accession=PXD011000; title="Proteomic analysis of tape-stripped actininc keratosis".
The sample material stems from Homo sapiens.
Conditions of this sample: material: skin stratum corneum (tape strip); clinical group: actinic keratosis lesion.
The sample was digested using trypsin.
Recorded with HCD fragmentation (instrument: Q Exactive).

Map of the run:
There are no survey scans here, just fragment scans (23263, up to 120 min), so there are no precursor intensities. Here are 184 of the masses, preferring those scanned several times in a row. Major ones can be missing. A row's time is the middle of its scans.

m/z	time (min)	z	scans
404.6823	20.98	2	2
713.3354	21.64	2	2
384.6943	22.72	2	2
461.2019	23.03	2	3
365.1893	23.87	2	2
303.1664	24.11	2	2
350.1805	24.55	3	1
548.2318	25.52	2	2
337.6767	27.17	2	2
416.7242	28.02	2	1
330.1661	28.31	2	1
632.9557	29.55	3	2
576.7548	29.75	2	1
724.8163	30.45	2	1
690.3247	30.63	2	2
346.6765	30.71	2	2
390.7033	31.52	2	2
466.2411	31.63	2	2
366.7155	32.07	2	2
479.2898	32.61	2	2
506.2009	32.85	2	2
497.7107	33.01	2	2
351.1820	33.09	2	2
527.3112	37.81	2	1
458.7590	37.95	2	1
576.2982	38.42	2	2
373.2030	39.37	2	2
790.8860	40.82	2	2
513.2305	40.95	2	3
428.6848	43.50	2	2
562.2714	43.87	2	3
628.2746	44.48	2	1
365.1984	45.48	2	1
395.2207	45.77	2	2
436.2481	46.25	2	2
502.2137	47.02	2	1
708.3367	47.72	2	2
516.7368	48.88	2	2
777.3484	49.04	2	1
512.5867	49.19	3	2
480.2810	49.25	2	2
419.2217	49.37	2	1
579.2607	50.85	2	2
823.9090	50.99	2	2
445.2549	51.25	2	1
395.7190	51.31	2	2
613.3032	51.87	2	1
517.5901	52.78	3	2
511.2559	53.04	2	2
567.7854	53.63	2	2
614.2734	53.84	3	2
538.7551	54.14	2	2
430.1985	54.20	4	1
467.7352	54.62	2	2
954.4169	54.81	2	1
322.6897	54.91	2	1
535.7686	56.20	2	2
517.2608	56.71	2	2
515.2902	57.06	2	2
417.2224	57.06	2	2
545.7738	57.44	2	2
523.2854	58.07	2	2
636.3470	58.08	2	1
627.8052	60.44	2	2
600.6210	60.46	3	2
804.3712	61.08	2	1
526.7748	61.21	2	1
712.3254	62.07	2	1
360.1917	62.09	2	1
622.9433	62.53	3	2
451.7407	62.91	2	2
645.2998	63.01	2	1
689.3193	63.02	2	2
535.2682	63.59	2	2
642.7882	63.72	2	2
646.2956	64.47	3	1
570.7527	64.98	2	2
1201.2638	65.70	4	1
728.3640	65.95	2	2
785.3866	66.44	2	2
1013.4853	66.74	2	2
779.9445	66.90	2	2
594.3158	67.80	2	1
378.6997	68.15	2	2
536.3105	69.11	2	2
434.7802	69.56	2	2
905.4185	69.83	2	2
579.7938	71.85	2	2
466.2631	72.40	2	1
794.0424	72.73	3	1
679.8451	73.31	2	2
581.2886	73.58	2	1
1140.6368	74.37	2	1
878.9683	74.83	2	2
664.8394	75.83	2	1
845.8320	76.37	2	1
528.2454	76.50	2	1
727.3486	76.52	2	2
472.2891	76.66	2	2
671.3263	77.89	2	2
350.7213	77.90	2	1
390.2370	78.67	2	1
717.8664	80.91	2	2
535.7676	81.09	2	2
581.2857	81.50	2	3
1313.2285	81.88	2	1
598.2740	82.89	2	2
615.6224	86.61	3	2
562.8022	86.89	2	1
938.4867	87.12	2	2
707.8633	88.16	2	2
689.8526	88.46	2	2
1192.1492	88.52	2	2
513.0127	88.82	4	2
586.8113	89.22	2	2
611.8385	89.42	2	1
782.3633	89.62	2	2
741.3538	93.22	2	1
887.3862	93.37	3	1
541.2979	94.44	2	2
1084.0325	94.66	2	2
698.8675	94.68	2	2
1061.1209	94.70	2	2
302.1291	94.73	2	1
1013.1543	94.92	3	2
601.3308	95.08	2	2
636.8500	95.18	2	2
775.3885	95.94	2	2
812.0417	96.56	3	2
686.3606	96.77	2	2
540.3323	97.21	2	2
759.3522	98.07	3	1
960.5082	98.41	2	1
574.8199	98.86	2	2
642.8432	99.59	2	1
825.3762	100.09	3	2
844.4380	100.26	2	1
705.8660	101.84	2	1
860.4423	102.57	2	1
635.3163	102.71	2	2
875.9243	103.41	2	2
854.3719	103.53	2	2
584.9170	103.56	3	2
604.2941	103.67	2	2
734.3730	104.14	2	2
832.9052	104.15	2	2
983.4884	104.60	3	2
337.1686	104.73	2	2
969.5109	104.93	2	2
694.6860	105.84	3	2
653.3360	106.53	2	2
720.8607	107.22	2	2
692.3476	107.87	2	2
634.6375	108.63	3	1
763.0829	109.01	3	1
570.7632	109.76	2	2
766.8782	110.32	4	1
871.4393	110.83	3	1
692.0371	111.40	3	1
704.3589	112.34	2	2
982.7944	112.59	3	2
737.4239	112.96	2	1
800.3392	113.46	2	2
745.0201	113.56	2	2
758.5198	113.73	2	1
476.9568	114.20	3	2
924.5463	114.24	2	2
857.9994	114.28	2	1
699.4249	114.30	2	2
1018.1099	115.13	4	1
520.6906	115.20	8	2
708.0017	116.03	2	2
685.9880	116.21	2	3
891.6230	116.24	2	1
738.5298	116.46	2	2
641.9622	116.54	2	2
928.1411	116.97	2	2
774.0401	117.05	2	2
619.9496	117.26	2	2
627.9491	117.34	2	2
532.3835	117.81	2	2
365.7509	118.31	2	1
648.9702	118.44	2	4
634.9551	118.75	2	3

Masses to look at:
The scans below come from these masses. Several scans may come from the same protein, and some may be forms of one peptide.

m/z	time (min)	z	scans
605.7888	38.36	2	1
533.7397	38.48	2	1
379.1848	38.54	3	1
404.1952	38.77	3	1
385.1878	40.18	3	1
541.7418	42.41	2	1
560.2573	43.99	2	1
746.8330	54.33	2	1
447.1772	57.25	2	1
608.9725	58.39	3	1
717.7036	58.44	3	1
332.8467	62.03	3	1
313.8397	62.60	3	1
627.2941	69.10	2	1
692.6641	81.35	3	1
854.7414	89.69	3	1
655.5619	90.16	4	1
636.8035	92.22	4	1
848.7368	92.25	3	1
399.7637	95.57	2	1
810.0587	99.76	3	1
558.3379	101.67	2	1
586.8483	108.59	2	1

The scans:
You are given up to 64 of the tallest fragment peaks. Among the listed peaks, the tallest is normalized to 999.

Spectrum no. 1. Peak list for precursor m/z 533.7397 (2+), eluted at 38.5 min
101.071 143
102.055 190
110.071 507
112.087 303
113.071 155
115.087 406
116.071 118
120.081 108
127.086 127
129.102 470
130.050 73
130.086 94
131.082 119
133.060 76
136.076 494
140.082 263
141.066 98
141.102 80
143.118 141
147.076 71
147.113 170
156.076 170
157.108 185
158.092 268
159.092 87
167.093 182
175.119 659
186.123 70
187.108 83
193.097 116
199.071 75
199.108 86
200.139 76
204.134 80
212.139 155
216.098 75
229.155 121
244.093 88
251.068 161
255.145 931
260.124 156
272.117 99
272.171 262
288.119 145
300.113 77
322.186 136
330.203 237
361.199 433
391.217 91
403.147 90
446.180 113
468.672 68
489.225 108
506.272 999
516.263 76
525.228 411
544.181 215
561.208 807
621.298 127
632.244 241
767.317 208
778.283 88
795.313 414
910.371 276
Peptide candidates:
1. RC(cam)EDAYPR	confident
Source protein: Kallikrein-5 (KLK5, Q9Y337)
Matched peaks: y4 506.27, y2-NH3 255.15, b4 561.21, y1 175.12, imm. Y 136.08, b6 795.31, prec-NH3++ 525.23, imm. R-NH3 112.09, y7 910.37, y1-NH3 158.09, y2 272.17, b5 632.24, b4-NH3 544.18, a6 767.32, imm. E 102.06, y1-H2O 157.11, y5 621.30, b3 446.18, b6-NH3 778.28, b2-NH3 300.11

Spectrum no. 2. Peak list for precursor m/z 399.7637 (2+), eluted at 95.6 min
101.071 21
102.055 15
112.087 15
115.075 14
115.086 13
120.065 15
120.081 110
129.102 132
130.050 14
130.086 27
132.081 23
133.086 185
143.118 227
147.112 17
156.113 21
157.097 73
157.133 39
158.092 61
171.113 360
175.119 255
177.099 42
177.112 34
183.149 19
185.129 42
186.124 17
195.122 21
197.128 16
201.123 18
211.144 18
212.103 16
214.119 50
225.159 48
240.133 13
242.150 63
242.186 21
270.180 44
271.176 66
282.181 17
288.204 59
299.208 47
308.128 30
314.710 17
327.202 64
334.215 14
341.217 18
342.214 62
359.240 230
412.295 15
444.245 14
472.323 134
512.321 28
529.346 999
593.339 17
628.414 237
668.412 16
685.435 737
Peptide candidates:
1. LGVGIALR	confident
Source protein: Fatty acid-binding protein 5 (FABP5, Q01469)
Matched peaks: y5 529.35, y7 685.44, b2 171.11, y1 175.12, y6 628.41, y3 359.24, a2 143.12, y4 472.32, GV-CO internal 129.10, GV internal 157.10, y2-NH3 271.18, b4 327.20, GIA internal 242.15, y3-NH3 342.21, y1-NH3 158.09, y2 288.20, GVG internal 214.12, a4 299.21, b3 270.18, IA internal 185.13, IA-CO internal 157.13, y5-NH3 512.32, a3 242.19, VGIA internal 341.22, y6++ 314.71, y7-NH3 668.41, imm. R-NH3 112.09

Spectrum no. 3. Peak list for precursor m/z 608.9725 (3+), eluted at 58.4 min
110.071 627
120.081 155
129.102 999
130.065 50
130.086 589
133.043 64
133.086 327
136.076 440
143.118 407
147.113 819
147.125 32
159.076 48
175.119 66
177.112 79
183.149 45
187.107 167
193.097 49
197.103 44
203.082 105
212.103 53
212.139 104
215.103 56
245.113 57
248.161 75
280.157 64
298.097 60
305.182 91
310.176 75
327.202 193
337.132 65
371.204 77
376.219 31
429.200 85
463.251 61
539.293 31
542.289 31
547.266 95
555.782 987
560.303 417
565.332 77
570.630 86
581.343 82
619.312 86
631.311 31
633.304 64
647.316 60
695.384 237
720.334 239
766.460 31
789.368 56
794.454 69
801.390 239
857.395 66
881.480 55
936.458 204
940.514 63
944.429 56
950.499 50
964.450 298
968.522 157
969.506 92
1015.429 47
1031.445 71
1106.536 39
Peptide candidates:
1. DVRPINVSSHC(cam)PSAGTK	confident
Source protein: Kallikrein-5 (KLK5, Q9Y337)
Matched peaks: y1-H2O 129.10, y1 147.11, imm. H 110.07, y1-NH3 130.09, y6 560.30, y7 720.33, b6 695.38, INV internal 327.20, a2 187.11, b9 968.52, y3 305.18, y16+++ 570.63, y8++ 429.20, b5 581.34, b3 371.20, y2 248.16, b7 794.45, y8 857.40, imm. C(cam) 133.04, b11++ 633.30, y5 463.25, HC(cam) internal 298.10, y9 944.43, b2 215.10, b8 881.48, b9-H2O 950.50, SA internal 159.08, y4 376.22, a7 766.46, y6-H2O 542.29

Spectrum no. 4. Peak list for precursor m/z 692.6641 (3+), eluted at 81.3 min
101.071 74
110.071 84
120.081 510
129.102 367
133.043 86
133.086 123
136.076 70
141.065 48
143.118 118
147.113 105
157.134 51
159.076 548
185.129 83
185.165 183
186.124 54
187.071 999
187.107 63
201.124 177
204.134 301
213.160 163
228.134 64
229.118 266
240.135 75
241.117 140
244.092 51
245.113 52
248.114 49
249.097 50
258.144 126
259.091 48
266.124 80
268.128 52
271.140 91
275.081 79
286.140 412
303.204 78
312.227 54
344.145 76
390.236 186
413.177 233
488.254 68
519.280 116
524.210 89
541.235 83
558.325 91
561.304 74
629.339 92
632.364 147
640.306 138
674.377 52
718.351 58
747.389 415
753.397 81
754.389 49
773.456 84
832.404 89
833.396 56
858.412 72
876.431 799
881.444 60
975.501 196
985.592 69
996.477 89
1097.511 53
Peptide candidates:
1. KTQTVC(cam)NFTDGALVQHQE	confident
Source protein: Fatty acid-binding protein 5 (FABP5, Q01469)
Matched peaks: imm. F 120.08, y3 413.18, y5 640.31, b5 558.33, y4-NH3 524.21, y9 996.48, b7 832.40, imm. C(cam) 133.04, imm. H 110.07, y4 541.24, y6 753.40, imm. Q 101.07, y8 881.44, b6 718.35, y10 1097.51, y2-NH3 259.09

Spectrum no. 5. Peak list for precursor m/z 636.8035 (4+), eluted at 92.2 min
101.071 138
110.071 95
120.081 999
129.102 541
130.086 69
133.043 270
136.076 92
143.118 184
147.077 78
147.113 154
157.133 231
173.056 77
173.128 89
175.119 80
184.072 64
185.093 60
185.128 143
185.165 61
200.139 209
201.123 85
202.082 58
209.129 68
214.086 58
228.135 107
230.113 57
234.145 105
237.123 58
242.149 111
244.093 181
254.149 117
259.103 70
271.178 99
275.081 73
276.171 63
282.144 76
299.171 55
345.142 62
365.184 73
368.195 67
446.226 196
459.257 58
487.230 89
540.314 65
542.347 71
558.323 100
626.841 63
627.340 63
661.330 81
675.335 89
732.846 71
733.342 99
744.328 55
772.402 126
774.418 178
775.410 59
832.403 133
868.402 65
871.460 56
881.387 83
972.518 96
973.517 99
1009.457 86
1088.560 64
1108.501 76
Compared with scan 4, this peptide measures about 468.21 Da heavier. Shared peaks include that scan's b5 and b7. Shifted by that mass: that scan's y3 to 881.39 (y7 here), y4 to 1009.46 (y8 here), y5 to 1108.50 (y9 here).
Peptide candidates:
1. KTQTVC(cam)NFTDGALVQHQEWD(-h2o)GK	probable
Source protein: Fatty acid-binding protein 5 (FABP5, Q01469)
Matched peaks: imm. F 120.08, y1-H2O 129.10, imm. C(cam) 133.04, DGA internal 244.09, y1 147.11, imm. Q 101.07, b7 832.40, GAL internal 242.15, b5 558.32, y13++ M+1 733.34, imm. H 110.07, y12++ 675.34, y4 487.23, y8 1009.46, y7 881.39, y9 1108.50, y13++ 732.85, y1-NH3 130.09, b5-H2O 540.31, TDGA internal 345.14, b4 459.26, y6 744.33

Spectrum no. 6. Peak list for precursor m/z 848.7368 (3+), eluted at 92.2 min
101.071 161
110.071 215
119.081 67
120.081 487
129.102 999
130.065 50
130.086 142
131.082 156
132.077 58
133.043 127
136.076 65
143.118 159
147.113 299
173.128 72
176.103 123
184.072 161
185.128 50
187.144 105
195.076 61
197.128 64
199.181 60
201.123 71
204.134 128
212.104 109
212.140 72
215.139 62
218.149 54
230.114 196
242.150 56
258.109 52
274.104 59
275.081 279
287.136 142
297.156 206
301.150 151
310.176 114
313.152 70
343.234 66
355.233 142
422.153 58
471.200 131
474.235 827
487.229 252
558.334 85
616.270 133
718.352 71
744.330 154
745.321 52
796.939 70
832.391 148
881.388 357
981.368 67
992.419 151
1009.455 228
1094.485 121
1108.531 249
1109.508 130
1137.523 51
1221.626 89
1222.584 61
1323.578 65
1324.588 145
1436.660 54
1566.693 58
The same neutral mass as scan 5, in a different charge state and at about the same time. The peaks in common include that scan's b7, y1, y4, y6, y7 and y8.
Peptide candidates:
1. KTQTVC(cam)NFTDGALVQHQEWD(-h2o)GK	probable
Source protein: Fatty acid-binding protein 5 (FABP5, Q01469)
Matched peaks: y1-H2O 129.10, imm. F 120.08, y7 881.39, y1 147.11, y4 487.23, y9 1108.53, y8 1009.46, imm. H 110.07, imm. Q 101.07, y6 744.33, y3 301.15, y8-NH3 992.42, b7 832.39, y1-NH3 130.09, y5 616.27, y2 204.13, imm. C(cam) 133.04, b2-H2O 212.14, b6 718.35, b12 1323.58, TDG internal 274.10, GAL internal 242.15, b13 1436.66

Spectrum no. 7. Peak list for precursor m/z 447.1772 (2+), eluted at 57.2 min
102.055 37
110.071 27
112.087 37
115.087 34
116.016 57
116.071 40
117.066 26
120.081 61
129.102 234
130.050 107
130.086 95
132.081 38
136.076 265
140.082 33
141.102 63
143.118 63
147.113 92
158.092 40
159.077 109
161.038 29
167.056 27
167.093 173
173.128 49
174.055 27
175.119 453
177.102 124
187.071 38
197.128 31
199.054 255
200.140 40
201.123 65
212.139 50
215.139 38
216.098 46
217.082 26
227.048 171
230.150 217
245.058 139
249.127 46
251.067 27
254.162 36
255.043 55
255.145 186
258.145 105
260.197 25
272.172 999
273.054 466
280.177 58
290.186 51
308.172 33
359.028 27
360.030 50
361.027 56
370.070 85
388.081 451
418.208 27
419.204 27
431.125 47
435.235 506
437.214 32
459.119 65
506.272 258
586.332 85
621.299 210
Relative to scan 1, the neutral mass is about 173.12 Da lighter. The peaks in common include scan 1's y1, y2, y4 and y5. Shifted by that mass: that scan's b3 to 273.05 (b2 here), b4 to 388.08 (b3 here), b5 to 459.12 (b4 here).
Peptide candidates:
1. C(pyrocam)EDAYPR	likely
Source protein: Kallikrein-5 (KLK5, Q9Y337), if the peptide is right
Matched peaks: y2 272.17, y3 435.24, b2 273.05, y1 175.12, b3 388.08, imm. Y 136.08, y4 506.27, y5 621.30, y2-NH3 255.15, a2 245.06, DA-CO internal 159.08, b3-H2O 370.07, b4 459.12, a1 116.02, b2-H2O 255.04, a4 431.13, y1-NH3 158.09, DA internal 187.07, imm. R-NH3 112.09, imm. E 102.06, y2-H2O 254.16, y3-NH3 418.21

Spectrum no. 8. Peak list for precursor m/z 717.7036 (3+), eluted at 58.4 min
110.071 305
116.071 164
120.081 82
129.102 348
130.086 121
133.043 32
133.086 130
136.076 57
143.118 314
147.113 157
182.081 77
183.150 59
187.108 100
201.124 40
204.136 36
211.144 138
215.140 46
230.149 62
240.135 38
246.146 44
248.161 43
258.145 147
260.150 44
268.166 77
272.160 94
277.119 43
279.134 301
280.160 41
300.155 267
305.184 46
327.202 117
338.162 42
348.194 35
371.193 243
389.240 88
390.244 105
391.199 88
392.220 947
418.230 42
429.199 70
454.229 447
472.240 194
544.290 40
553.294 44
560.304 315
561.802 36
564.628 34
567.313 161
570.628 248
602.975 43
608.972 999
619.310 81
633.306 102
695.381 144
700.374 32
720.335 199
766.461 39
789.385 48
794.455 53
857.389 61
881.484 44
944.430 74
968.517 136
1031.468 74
Compared with scan 3, this peptide measures about 326.19 Da heavier. Shared peaks include that scan's y1, y2, y3, y6, y7, y8, y8++ and y9.
Peptide candidates:
1. PTKDVRPINVSSHC(cam)PSAGTK	confident
Source protein: Kallikrein-5 (KLK5, Q9Y337)
Matched peaks: y17+++ 608.97, y1-H2O 129.10, y6 560.30, imm. H 110.07, y7 720.34, y2-NH3++ 116.07, y1 147.11, y1-NH3 130.09, b3 327.20, y9 944.43, y10 1031.47, y8++ 429.20, y2-H2O 230.15, y8 857.39, b7 794.46, y3 305.18, y2 248.16, a7 766.46, imm. C(cam) 133.04

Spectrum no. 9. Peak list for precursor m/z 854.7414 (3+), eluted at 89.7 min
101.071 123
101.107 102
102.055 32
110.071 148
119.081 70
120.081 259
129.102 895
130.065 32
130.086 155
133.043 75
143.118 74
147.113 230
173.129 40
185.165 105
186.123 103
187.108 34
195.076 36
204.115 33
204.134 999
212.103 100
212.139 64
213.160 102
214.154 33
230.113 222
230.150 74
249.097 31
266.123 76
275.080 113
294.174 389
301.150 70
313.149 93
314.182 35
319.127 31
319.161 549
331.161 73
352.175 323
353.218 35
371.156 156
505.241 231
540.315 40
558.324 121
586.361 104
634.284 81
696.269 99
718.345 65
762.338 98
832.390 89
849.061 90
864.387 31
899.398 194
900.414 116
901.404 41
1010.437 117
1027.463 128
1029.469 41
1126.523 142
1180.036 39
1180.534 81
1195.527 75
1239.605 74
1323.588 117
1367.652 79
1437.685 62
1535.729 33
Relative to scan 6, the neutral mass is about 18.01 Da heavier. Recurring here: that scan's b6, b7, b12, y1 and y2. Moved by the same mass: scan 6's y3 to 319.16, y4 to 505.24, y5 to 634.28, y6 to 762.34, y7 to 899.40.
Peptide candidates:
1. KTQTVC(cam)NFTDGALVQHQEWDGK	confident
Source protein: Fatty acid-binding protein 5 (FABP5, Q01469)
Matched peaks: y2 204.13, y1-H2O 129.10, y3 319.16, imm. F 120.08, y4 505.24, y1 147.11, TQ internal 230.11, y7 899.40, y1-NH3 130.09, imm. H 110.07, y9 1126.52, y8 1027.46, imm. Q 101.07, b5 558.32, y8-NH3 1010.44, b12 1323.59, C(cam)N internal 275.08, LV-CO internal 185.17, y2-H2O 186.12, a1 101.11, LV internal 213.16, TQ-H2O internal 212.10, y6 762.34, TQT-H2O internal 313.15, prec-NH3+++ 849.06, b7 832.39, b20++ M+1 1180.53, y5 634.28, y12 1367.65, QH internal 266.12, imm. C(cam) 133.04, b10 1195.53, b2 230.15, y10 1239.61, TQT internal 331.16, y3-H2O 301.15, b6 718.35, b2-H2O 212.14, b18++ 1029.47, b5-H2O 540.32, b20++ 1180.04, y2-NH3 187.11, b14 1535.73, imm. E 102.06

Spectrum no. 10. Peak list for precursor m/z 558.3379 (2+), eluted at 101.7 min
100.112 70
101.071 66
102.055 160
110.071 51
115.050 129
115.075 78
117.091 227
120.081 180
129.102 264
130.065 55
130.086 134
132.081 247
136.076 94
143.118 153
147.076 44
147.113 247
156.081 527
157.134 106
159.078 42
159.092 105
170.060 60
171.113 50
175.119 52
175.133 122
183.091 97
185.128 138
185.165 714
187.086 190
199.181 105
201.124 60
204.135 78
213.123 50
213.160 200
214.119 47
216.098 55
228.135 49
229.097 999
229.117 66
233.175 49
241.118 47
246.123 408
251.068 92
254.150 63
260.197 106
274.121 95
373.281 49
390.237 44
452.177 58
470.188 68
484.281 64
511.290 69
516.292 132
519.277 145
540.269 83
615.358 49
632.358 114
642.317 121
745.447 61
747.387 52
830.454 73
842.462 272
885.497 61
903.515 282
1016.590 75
Peptide candidates:
1. VIGTLLGTVDK	confident
Source protein: Eukaryotic translation initiation factor 3 subunit F (EIF3F, O00303)
Matched peaks: a2 185.17, y9 903.52, y1-H2O 129.10, y1 147.11, b2 213.16, y5 519.28, y1-NH3 130.09, y6 632.36, y10 1016.59, y9-H2O 885.50, y7 745.45

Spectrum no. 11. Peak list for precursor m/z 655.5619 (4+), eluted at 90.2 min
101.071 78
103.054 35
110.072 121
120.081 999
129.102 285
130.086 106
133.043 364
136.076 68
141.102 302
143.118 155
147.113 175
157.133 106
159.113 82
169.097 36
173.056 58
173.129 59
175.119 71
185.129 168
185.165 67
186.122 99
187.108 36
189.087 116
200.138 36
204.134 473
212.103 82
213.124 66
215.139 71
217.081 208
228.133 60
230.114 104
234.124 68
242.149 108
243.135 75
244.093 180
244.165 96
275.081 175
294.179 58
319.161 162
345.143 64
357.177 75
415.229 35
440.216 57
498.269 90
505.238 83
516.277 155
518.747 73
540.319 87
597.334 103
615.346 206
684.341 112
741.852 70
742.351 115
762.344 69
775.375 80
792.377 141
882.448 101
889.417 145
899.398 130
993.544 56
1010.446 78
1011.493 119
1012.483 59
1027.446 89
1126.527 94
Relative to scan 9, this peptide measures about 57.02 Da heavier. The peaks in common include that scan's y1, y2, y3, y4, y6, y7 and y9. Moved by the same mass: that scan's b5 to 615.35, b6 to 775.38, b7 to 889.42.
Peptide candidates:
1. (cam)-KTQTVC(cam)NFTDGALVQHQEWDGK	probable
Source protein: Fatty acid-binding protein 5 (FABP5, Q01469)
Matched peaks: imm. F 120.08, y2 204.13, imm. C(cam) 133.04, y1-H2O 129.10, TD internal 217.08, b5 615.35, DGA internal 244.09, C(cam)N internal 275.08, y1 147.11, AL internal 185.13, y3 319.16, b4 516.28, b7 889.42, y14++ 792.38, y7 899.40, imm. H 110.07, TD-CO internal 189.09, y13++ M+1 742.35, y12++ 684.34, GAL internal 242.15, AL-CO internal 157.13, y1-NH3 130.09, TQ internal 230.11, b5-H2O 597.33, b1 186.12, y9 1126.53, b4-H2O 498.27, y4 505.24, TQ-H2O internal 212.10, b6 775.38, imm. Q 101.07, DGAL internal 357.18, b8++ 518.75, y13++ 741.85, y6 762.34, TDGA internal 345.14, VQ internal 228.13, DG internal 173.06, y2-NH3 187.11, VQ-CO internal 200.14, b3 415.23

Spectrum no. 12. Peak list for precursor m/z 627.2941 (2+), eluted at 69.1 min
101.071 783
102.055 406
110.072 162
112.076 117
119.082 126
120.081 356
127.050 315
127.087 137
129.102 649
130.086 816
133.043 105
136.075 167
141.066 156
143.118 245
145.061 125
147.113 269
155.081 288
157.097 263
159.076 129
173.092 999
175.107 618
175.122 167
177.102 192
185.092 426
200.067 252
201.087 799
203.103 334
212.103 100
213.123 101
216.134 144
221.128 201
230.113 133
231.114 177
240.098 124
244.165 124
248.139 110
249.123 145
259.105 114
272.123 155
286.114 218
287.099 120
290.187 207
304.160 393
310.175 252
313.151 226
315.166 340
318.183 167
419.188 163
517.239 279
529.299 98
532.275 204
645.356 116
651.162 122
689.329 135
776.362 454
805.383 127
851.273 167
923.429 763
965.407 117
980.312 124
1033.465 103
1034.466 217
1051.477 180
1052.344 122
Peptide candidates:
1. TTQFSC(cam)TLGE(-h2o)K	probable
Source protein: Fatty acid-binding protein 5 (FABP5, Q01469)
Matched peaks: y1-NH3 130.09, imm. Q 101.07, y8 923.43, y1-H2O 129.10, a2 175.11, y7 776.36, b2-H2O 185.09, imm. F 120.08, y3 315.17, b2 203.10, y9-H2O++ 517.24, y1 147.11, b3-H2O 313.15, y9-NH3 1034.47, y6 689.33, imm. C(cam) 133.04, y5 529.30

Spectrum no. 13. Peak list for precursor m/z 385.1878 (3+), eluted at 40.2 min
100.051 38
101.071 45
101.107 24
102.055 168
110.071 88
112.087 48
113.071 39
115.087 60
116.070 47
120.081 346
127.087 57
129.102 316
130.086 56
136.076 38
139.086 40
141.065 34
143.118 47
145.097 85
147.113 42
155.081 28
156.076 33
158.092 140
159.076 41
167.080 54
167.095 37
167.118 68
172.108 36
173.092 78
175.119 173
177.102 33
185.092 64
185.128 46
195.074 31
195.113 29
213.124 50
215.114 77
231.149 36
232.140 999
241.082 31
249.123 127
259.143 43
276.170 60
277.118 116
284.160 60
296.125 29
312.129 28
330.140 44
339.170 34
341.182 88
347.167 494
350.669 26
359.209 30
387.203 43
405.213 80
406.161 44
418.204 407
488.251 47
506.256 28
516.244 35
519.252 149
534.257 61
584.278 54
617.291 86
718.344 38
Peptide candidates:
1. KFEETTADGR	confident
Source protein: Fatty acid-binding protein 5 (FABP5, Q01469)
Matched peaks: y2 232.14, y3 347.17, y4 418.20, imm. F 120.08, y1 175.12, imm. E 102.06, y5 519.25, y1-NH3 158.09, FE-CO internal 249.12, FE internal 277.12, b5-H2O 617.29, TA-CO internal 145.10, b3 405.21, TA internal 173.09, y2-NH3 215.11, b4 534.26, b2 276.17, imm. R-NH3 112.09, y3-NH3 330.14, FEE internal 406.16, b2-NH3 259.14, b3-H2O 387.20, b6-H2O 718.34, b4-H2O 516.24, TA-H2O internal 155.08, a1 101.11

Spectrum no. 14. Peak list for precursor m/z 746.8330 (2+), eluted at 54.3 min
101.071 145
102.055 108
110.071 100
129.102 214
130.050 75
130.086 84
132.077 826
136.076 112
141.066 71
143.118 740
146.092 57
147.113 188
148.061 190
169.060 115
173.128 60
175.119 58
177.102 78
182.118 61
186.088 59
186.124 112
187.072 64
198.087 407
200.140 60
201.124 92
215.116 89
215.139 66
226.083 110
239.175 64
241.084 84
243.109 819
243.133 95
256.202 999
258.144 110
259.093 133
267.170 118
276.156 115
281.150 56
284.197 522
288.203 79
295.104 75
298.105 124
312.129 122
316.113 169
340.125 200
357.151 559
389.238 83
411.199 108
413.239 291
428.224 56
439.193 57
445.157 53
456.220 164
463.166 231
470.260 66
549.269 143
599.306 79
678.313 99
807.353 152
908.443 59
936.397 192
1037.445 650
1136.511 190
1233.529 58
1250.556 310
Peptide candidates:
1. (cam)-GQNVTEEEC(cam)LEK	possible
Source protein: Glycolipid transfer protein (GLTP, Q9NZD2), if the peptide is right
Matched peaks: b2 243.11, y8 1037.45, b3 357.15, y10 1250.56, y1-H2O 129.10, b3-NH3 340.13, y7 936.40, y9 1136.51, y1 147.11, b4 456.22, y6 807.35, imm. Q 101.07, y4 549.27, y2 276.16, y2-H2O 258.14, b2-NH3 226.08, imm. E 102.06, y5 678.31, a2 215.12, y1-NH3 130.09, y3 389.24, y10-NH3 1233.53, b4-NH3 439.19, a4 428.22

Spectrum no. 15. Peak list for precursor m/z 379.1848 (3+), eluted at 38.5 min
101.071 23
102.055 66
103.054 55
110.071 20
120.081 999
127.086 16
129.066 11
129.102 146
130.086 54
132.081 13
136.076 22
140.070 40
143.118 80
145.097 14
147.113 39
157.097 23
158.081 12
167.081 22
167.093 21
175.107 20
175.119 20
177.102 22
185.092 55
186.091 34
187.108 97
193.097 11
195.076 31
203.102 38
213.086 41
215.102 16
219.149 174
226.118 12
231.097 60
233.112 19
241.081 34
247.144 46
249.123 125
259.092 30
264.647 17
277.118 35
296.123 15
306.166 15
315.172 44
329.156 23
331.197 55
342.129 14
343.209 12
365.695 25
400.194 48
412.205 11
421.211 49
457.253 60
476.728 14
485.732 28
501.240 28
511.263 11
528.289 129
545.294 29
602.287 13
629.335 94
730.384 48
Peptide candidates:
1. FEETTAD(-h2o)GRK	probable
Source protein: Fatty acid-binding protein 5 (FABP5, Q01469)
Matched peaks: imm. F 120.08, y1-H2O 129.10, y5 528.29, a2 249.12, y6 629.34, imm. E 102.06, ET internal 231.10, y4 457.25, TT-H2O internal 185.09, y1-NH3 130.09, y8-H2O++ 421.21, y7 730.38, y6++ 315.17, ET-H2O internal 213.09, y1 147.11, TT internal 203.10, b2 277.12, EE-H2O internal 241.08, EE internal 259.09, y9-H2O++ 485.73, y7++ 365.70, TT-CO internal 175.11, y5++ 264.65, y6-H2O++ 306.17, y3-NH3 343.21, y5-NH3 511.26

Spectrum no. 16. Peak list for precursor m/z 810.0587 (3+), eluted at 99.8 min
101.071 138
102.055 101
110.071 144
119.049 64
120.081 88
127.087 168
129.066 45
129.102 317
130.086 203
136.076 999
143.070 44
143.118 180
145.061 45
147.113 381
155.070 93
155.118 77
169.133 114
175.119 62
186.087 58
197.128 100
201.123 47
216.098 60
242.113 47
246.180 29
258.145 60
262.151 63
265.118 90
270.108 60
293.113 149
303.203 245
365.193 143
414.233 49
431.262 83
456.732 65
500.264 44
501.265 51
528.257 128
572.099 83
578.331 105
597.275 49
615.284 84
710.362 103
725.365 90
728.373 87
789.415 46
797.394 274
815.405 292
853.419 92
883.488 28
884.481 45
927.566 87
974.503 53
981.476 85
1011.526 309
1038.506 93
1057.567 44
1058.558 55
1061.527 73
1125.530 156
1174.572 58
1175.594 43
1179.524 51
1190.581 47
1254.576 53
Peptide candidates:
1. (cam)-LGHYSLSPVYESGQQM(ox)FQGVK	possible
2. LGH(cam)YSLSPVYESGQQM(ox)FQGVK	unlikely
Too few site-determining ions to place the modification firmly.
Source protein: Kallikrein-5 (KLK5, Q9Y337), if the peptide is right
Matched peaks, assuming the first: imm. Y 136.08, y1 147.11, y1-H2O 129.10, b9 1011.53, b7 815.41, b7-H2O 797.39, y3 303.20, y1-NH3 130.09, a1 143.12, y10 1125.53, YE internal 293.11, imm. H 110.07, b3 365.19, imm. Q 101.07, b4 528.26, PV-CO internal 169.13, y5 578.33, b6-H2O 710.36, imm. E 102.06, PV internal 197.13, y9 1038.51, y7 853.42, y6 725.37, YE-CO internal 265.12, imm. F 120.08, b6 728.37, y8 981.48, b5 615.28, y4 431.26, b8++ 456.73, GQ internal 186.09, y11 1254.58, y9-CH4SO 974.50, y4-NH3 414.23, b5-H2O 597.28, SL internal 201.12, y11-CH4SO 1190.58, SG internal 145.06, a4 500.26, y2 246.18

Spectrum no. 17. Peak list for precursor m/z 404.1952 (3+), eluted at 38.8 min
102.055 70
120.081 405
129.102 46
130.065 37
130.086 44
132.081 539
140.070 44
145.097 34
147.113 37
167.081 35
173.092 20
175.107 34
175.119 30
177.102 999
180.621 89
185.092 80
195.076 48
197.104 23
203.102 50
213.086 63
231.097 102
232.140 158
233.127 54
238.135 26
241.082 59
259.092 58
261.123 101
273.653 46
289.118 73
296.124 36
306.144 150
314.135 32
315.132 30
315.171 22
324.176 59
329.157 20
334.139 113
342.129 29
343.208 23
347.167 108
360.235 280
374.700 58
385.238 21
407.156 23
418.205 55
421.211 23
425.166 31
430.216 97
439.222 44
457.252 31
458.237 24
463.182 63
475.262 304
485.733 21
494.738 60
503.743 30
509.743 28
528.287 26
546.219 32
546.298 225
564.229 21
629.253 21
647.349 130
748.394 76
Peptide candidates:
1. (cam)-FEETTADGRK	probable
Source protein: Fatty acid-binding protein 5 (FABP5, Q01469)
Matched peaks: a1 177.10, imm. F 120.08, y4 475.26, y3 360.24, y5 546.30, a2 306.14, y6 647.35, b2 334.14, ET internal 231.10, y8-H2O++ 430.22, y3++ 180.62, TT-H2O internal 185.09, y7 748.39, imm. E 102.06, b3 463.18, ET-H2O internal 213.09, y9-H2O++ 494.74, EE-H2O internal 241.08, y6++ 324.18, y7++ 374.70, EE internal 259.09, TT internal 203.10, y1-H2O 129.10, y5++ 273.65, y1-NH3 130.09, y8++ 439.22, y1 147.11, TT-CO internal 175.11, TA-CO internal 145.10, b4-H2O 546.22, y4-H2O 457.25, y9++ 503.74, y4++ 238.14, y5-H2O 528.29, y4-NH3 458.24, y3-NH3 343.21, y6-H2O++ 315.17, b4 564.23, TA internal 173.09, DGR internal 329.16

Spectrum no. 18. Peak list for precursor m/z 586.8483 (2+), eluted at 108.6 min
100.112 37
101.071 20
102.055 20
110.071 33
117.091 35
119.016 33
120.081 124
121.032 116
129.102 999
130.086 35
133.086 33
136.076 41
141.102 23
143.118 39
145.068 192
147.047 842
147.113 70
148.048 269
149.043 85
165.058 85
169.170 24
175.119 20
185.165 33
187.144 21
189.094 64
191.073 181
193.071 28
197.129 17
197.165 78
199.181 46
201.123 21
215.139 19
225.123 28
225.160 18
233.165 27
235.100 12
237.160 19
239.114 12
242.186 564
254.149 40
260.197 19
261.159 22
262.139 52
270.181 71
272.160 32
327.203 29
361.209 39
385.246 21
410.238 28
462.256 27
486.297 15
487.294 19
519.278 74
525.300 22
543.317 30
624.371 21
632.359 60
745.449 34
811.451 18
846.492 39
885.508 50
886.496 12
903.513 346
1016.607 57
Relative to scan 10, this peptide measures about 57.02 Da heavier. The peaks in common include that scan's y1, y5, y6, y7, y9 and y10. Moved by the same mass: that scan's b2 to 270.18.
Peptide candidates:
1. (cam)-VIGTLLGTVDK	probable
Source protein: Eukaryotic translation initiation factor 3 subunit F (EIF3F, O00303)
Matched peaks: a1 129.10, a2 242.19, y9 903.51, y5 519.28, b2 270.18, y1 147.11, y6 632.36, y10 1016.61, y2 262.14, y9-H2O 885.51, IGT-H2O internal 254.15, y8 846.49, y3 361.21, y1-NH3 130.09, y7 745.45, IGT internal 272.16, b3 327.20, b4-H2O 410.24, y4 462.26, TL-CO internal 187.14, TV internal 201.12, IGTL internal 385.25, TL internal 215.14, TL-H2O internal 197.13, y9-NH3 886.50

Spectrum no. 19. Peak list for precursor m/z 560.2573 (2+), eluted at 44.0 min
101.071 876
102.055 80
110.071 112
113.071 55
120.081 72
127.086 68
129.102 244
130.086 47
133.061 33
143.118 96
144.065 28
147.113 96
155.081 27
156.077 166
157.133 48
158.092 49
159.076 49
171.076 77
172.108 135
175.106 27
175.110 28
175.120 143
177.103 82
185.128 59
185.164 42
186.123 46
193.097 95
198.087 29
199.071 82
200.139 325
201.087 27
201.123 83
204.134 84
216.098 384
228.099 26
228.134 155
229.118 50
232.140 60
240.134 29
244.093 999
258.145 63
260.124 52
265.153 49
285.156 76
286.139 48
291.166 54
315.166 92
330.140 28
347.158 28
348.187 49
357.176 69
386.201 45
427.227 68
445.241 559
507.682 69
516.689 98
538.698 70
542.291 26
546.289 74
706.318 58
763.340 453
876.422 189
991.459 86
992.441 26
Peptide candidates:
1. (cam)-ADIGC(cam)TPGSGK	probable
Source protein: Complement C3 (C3, P01024)
Matched peaks: b2 244.09, a1 101.07, y5 445.24, y8 763.34, a2 216.10, y1-H2O 129.10, y9 876.42, y1 147.11, y10 991.46, y2 204.13, DI-CO internal 201.12, y6 546.29, b3 357.18, y5-H2O 427.23, PG-CO internal 127.09, y7 706.32, y3 291.17, DI internal 229.12, y4 348.19, DIG internal 286.14, y1-NH3 130.09, y2-H2O 186.12, PG internal 155.08

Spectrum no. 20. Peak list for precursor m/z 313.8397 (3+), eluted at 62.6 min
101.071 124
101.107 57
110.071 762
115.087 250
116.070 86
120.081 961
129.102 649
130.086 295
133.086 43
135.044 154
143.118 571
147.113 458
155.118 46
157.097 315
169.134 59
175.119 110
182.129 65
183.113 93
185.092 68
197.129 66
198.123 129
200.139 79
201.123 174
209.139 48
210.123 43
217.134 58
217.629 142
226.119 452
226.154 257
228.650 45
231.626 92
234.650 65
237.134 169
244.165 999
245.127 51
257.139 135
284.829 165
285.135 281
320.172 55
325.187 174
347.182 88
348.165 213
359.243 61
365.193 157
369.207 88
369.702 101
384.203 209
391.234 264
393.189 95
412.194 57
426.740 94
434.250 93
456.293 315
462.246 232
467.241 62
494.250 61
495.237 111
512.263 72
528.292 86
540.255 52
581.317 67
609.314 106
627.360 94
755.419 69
Peptide candidates:
1. SPQVHFPK	confident
Source protein: Kallikrein-5 (KLK5, Q9Y337)
Matched peaks: y2 244.17, imm. F 120.08, imm. H 110.07, y1-H2O 129.10, y1 147.11, a2 157.10, y1-NH3 130.09, y3 391.23, y2-H2O 226.15, PQVH internal 462.25, VHF internal 384.20, PQV internal 325.19, y7+++ 284.83, QVH internal 365.19, imm. Q 101.07, PQVHF internal 609.31, y6-NH3++ 369.70, y5 627.36, y7++ 426.74, y4 528.29, QVHF internal 512.26, y6 755.42, b2 185.09, imm. K 101.11

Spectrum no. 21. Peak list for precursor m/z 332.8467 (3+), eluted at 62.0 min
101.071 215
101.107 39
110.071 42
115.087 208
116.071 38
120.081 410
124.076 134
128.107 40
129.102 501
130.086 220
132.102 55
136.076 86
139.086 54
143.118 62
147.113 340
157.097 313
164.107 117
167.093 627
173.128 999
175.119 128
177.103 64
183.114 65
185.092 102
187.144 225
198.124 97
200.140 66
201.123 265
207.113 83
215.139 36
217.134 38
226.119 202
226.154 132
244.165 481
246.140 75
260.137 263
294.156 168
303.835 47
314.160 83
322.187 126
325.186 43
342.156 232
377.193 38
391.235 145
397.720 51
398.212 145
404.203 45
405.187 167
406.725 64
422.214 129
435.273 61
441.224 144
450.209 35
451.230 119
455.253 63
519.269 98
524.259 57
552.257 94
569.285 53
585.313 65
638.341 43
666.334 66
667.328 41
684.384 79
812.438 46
Against scan 20, the neutral mass is about 57.02 Da heavier. Recurring here: that scan's b2, y1, y2 and y3. Shifted by that mass, divided by the ion's charge: scan 20's y4 to 585.31, y5 to 684.38, y6 to 812.44, y7++ to 455.25, y7+++ to 303.84.
Peptide candidates:
1. SPQVH(cam)FPK	probable
Source protein: Kallikrein-5 (KLK5, Q9Y337)
Matched peaks: y1-H2O 129.10, y2 244.17, imm. F 120.08, y1 147.11, a2 157.10, y1-NH3 130.09, imm. Q 101.07, y3 391.24, y6-NH3++ 398.21, VH(cam)F internal 441.22, y2-H2O 226.15, QVH(cam) internal 422.21, b2 185.09, PQVH(cam) internal 519.27, y5 684.38, PQVH(cam)F internal 666.33, y4 585.31, y6++ 406.73, y7++ 455.25, QVH(cam)F internal 569.29, y7+++ 303.84, y6 812.44, PQV internal 325.19, imm. H 110.07, imm. K 101.11, b6++ 377.19

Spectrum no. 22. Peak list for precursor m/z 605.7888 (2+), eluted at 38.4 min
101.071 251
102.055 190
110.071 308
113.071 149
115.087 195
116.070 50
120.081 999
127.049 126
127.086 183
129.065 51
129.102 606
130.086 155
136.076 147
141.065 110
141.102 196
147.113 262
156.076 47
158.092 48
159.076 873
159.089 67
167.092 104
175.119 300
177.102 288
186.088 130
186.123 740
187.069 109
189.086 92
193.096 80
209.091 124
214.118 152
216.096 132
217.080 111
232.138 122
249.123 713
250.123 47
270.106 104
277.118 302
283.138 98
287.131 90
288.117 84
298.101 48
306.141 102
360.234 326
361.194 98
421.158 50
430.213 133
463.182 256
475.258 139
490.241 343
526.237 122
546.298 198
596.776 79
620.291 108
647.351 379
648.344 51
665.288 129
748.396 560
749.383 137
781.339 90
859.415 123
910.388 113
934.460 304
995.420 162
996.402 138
The same neutral mass as scan 17, in a different charge state and at about the same time. A modification may sit on another residue here, which would move the fragments between the two sites. Recurring here: scan 17's b3, y1, y3, y4, y5, y6 and y7.
Peptide candidates:
1. FEE(cam)TTADGRK	likely
2. (cam)-FEETTADGRK	unlikely
Too few site-determining ions to place the modification firmly.
Source protein: Fatty acid-binding protein 5 (FABP5, Q01469)
Matched peaks, assuming the first: imm. F 120.08, a2 249.12, y1-H2O 129.10, y7 748.40, y6 647.35, y3 360.23, y8 934.46, b2 277.12, y1 147.11, b3 463.18, y5 546.30, imm. E 102.06, y1-NH3 130.09, y4 475.26, TAD-H2O internal 270.11, TAD internal 288.12, prec-H2O++ 596.78

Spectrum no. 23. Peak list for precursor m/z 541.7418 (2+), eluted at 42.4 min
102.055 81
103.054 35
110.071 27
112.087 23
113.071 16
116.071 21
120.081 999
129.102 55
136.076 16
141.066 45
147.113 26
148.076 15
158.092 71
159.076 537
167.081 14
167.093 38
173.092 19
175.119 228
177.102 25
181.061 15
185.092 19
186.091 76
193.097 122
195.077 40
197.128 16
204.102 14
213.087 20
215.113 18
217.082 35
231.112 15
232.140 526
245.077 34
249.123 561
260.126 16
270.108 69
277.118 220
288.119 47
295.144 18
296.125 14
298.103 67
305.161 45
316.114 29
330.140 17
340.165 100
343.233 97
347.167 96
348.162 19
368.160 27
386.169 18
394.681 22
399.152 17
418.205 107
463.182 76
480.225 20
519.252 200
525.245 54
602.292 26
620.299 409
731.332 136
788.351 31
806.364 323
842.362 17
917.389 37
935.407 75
Relative to scan 13, the neutral mass is about 71.07 Da lighter. Shared peaks include scan 13's y1, y2, y3, y4 and y5. Moved by the same mass: that scan's b4 to 463.18 (b3 here).
Peptide candidates:
1. FEE(cam)TTADGR	probable
Source protein: Fatty acid-binding protein 5 (FABP5, Q01469)
Matched peaks: imm. F 120.08, a2 249.12, y2 232.14, y6 620.30, y7 806.36, y1 175.12, b2 277.12, y5 519.25, y4 418.21, y3 347.17, imm. E 102.06, b3 463.18, y8 935.41, y1-NH3 158.09, E(cam)T-H2O internal 270.11, EE(cam)-H2O internal 298.10, E(cam)T internal 288.12, y8-H2O 917.39, y7-H2O 788.35, EE(cam) internal 316.11, y6-H2O 602.29, imm. R-NH3 112.09, y7-H2O++ 394.68, TA internal 173.09, y2-NH3 215.11, y3-NH3 330.14, y5++ 260.13

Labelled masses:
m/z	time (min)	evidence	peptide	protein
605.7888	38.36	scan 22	FEE(cam)TTADGRK (site uncertain)	FABP5
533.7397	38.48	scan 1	RC(cam)EDAYPR	KLK5
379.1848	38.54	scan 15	FEETTAD(-h2o)GRK	FABP5
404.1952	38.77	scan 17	(cam)-FEETTADGRK	FABP5
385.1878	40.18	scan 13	KFEETTADGR	FABP5
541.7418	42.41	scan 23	FEE(cam)TTADGR	FABP5
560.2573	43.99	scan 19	(cam)-ADIGC(cam)TPGSGK	C3
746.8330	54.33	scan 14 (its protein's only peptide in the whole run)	(cam)-GQNVTEEEC(cam)LEK (uncertain)	GLTP, if the peptide is right (rests on one peptide)
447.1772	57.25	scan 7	C(pyrocam)EDAYPR (uncertain)	KLK5, if the peptide is right
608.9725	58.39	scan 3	DVRPINVSSHC(cam)PSAGTK	KLK5
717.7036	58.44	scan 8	PTKDVRPINVSSHC(cam)PSAGTK	KLK5
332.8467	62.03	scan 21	SPQVH(cam)FPK	KLK5
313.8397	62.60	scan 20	SPQVHFPK	KLK5
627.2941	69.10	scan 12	TTQFSC(cam)TLGE(-h2o)K	FABP5
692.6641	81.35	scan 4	KTQTVC(cam)NFTDGALVQHQE	FABP5
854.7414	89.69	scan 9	KTQTVC(cam)NFTDGALVQHQEWDGK	FABP5
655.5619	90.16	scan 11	(cam)-KTQTVC(cam)NFTDGALVQHQEWDGK	FABP5
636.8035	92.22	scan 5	KTQTVC(cam)NFTDGALVQHQEWD(-h2o)GK	FABP5
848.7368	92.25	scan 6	KTQTVC(cam)NFTDGALVQHQEWD(-h2o)GK	FABP5
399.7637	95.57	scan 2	LGVGIALR	FABP5
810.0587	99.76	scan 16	(cam)-LGHYSLSPVYESGQQM(ox)FQGVK (uncertain)	KLK5, if the peptide is right
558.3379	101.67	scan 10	VIGTLLGTVDK	EIF3F
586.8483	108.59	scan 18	(cam)-VIGTLLGTVDK	EIF3F

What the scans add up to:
- Scans 1, 3, 8, 20 and 21: 4 peptides of Kallikrein-5 (KLK5, Q9Y337). These scans cover residues 165-184, 195-202 and 216-223 of its 293 residues. Scans 7 and 16 may belong here too.
- Scans 2, 4, 5, 6, 9, 11, 12, 13, 15, 17, 22 and 23: 7 peptides of Fatty acid-binding protein 5 (FABP5, Q01469). These scans cover residues 26-33 and 62-103 of its 135 residues.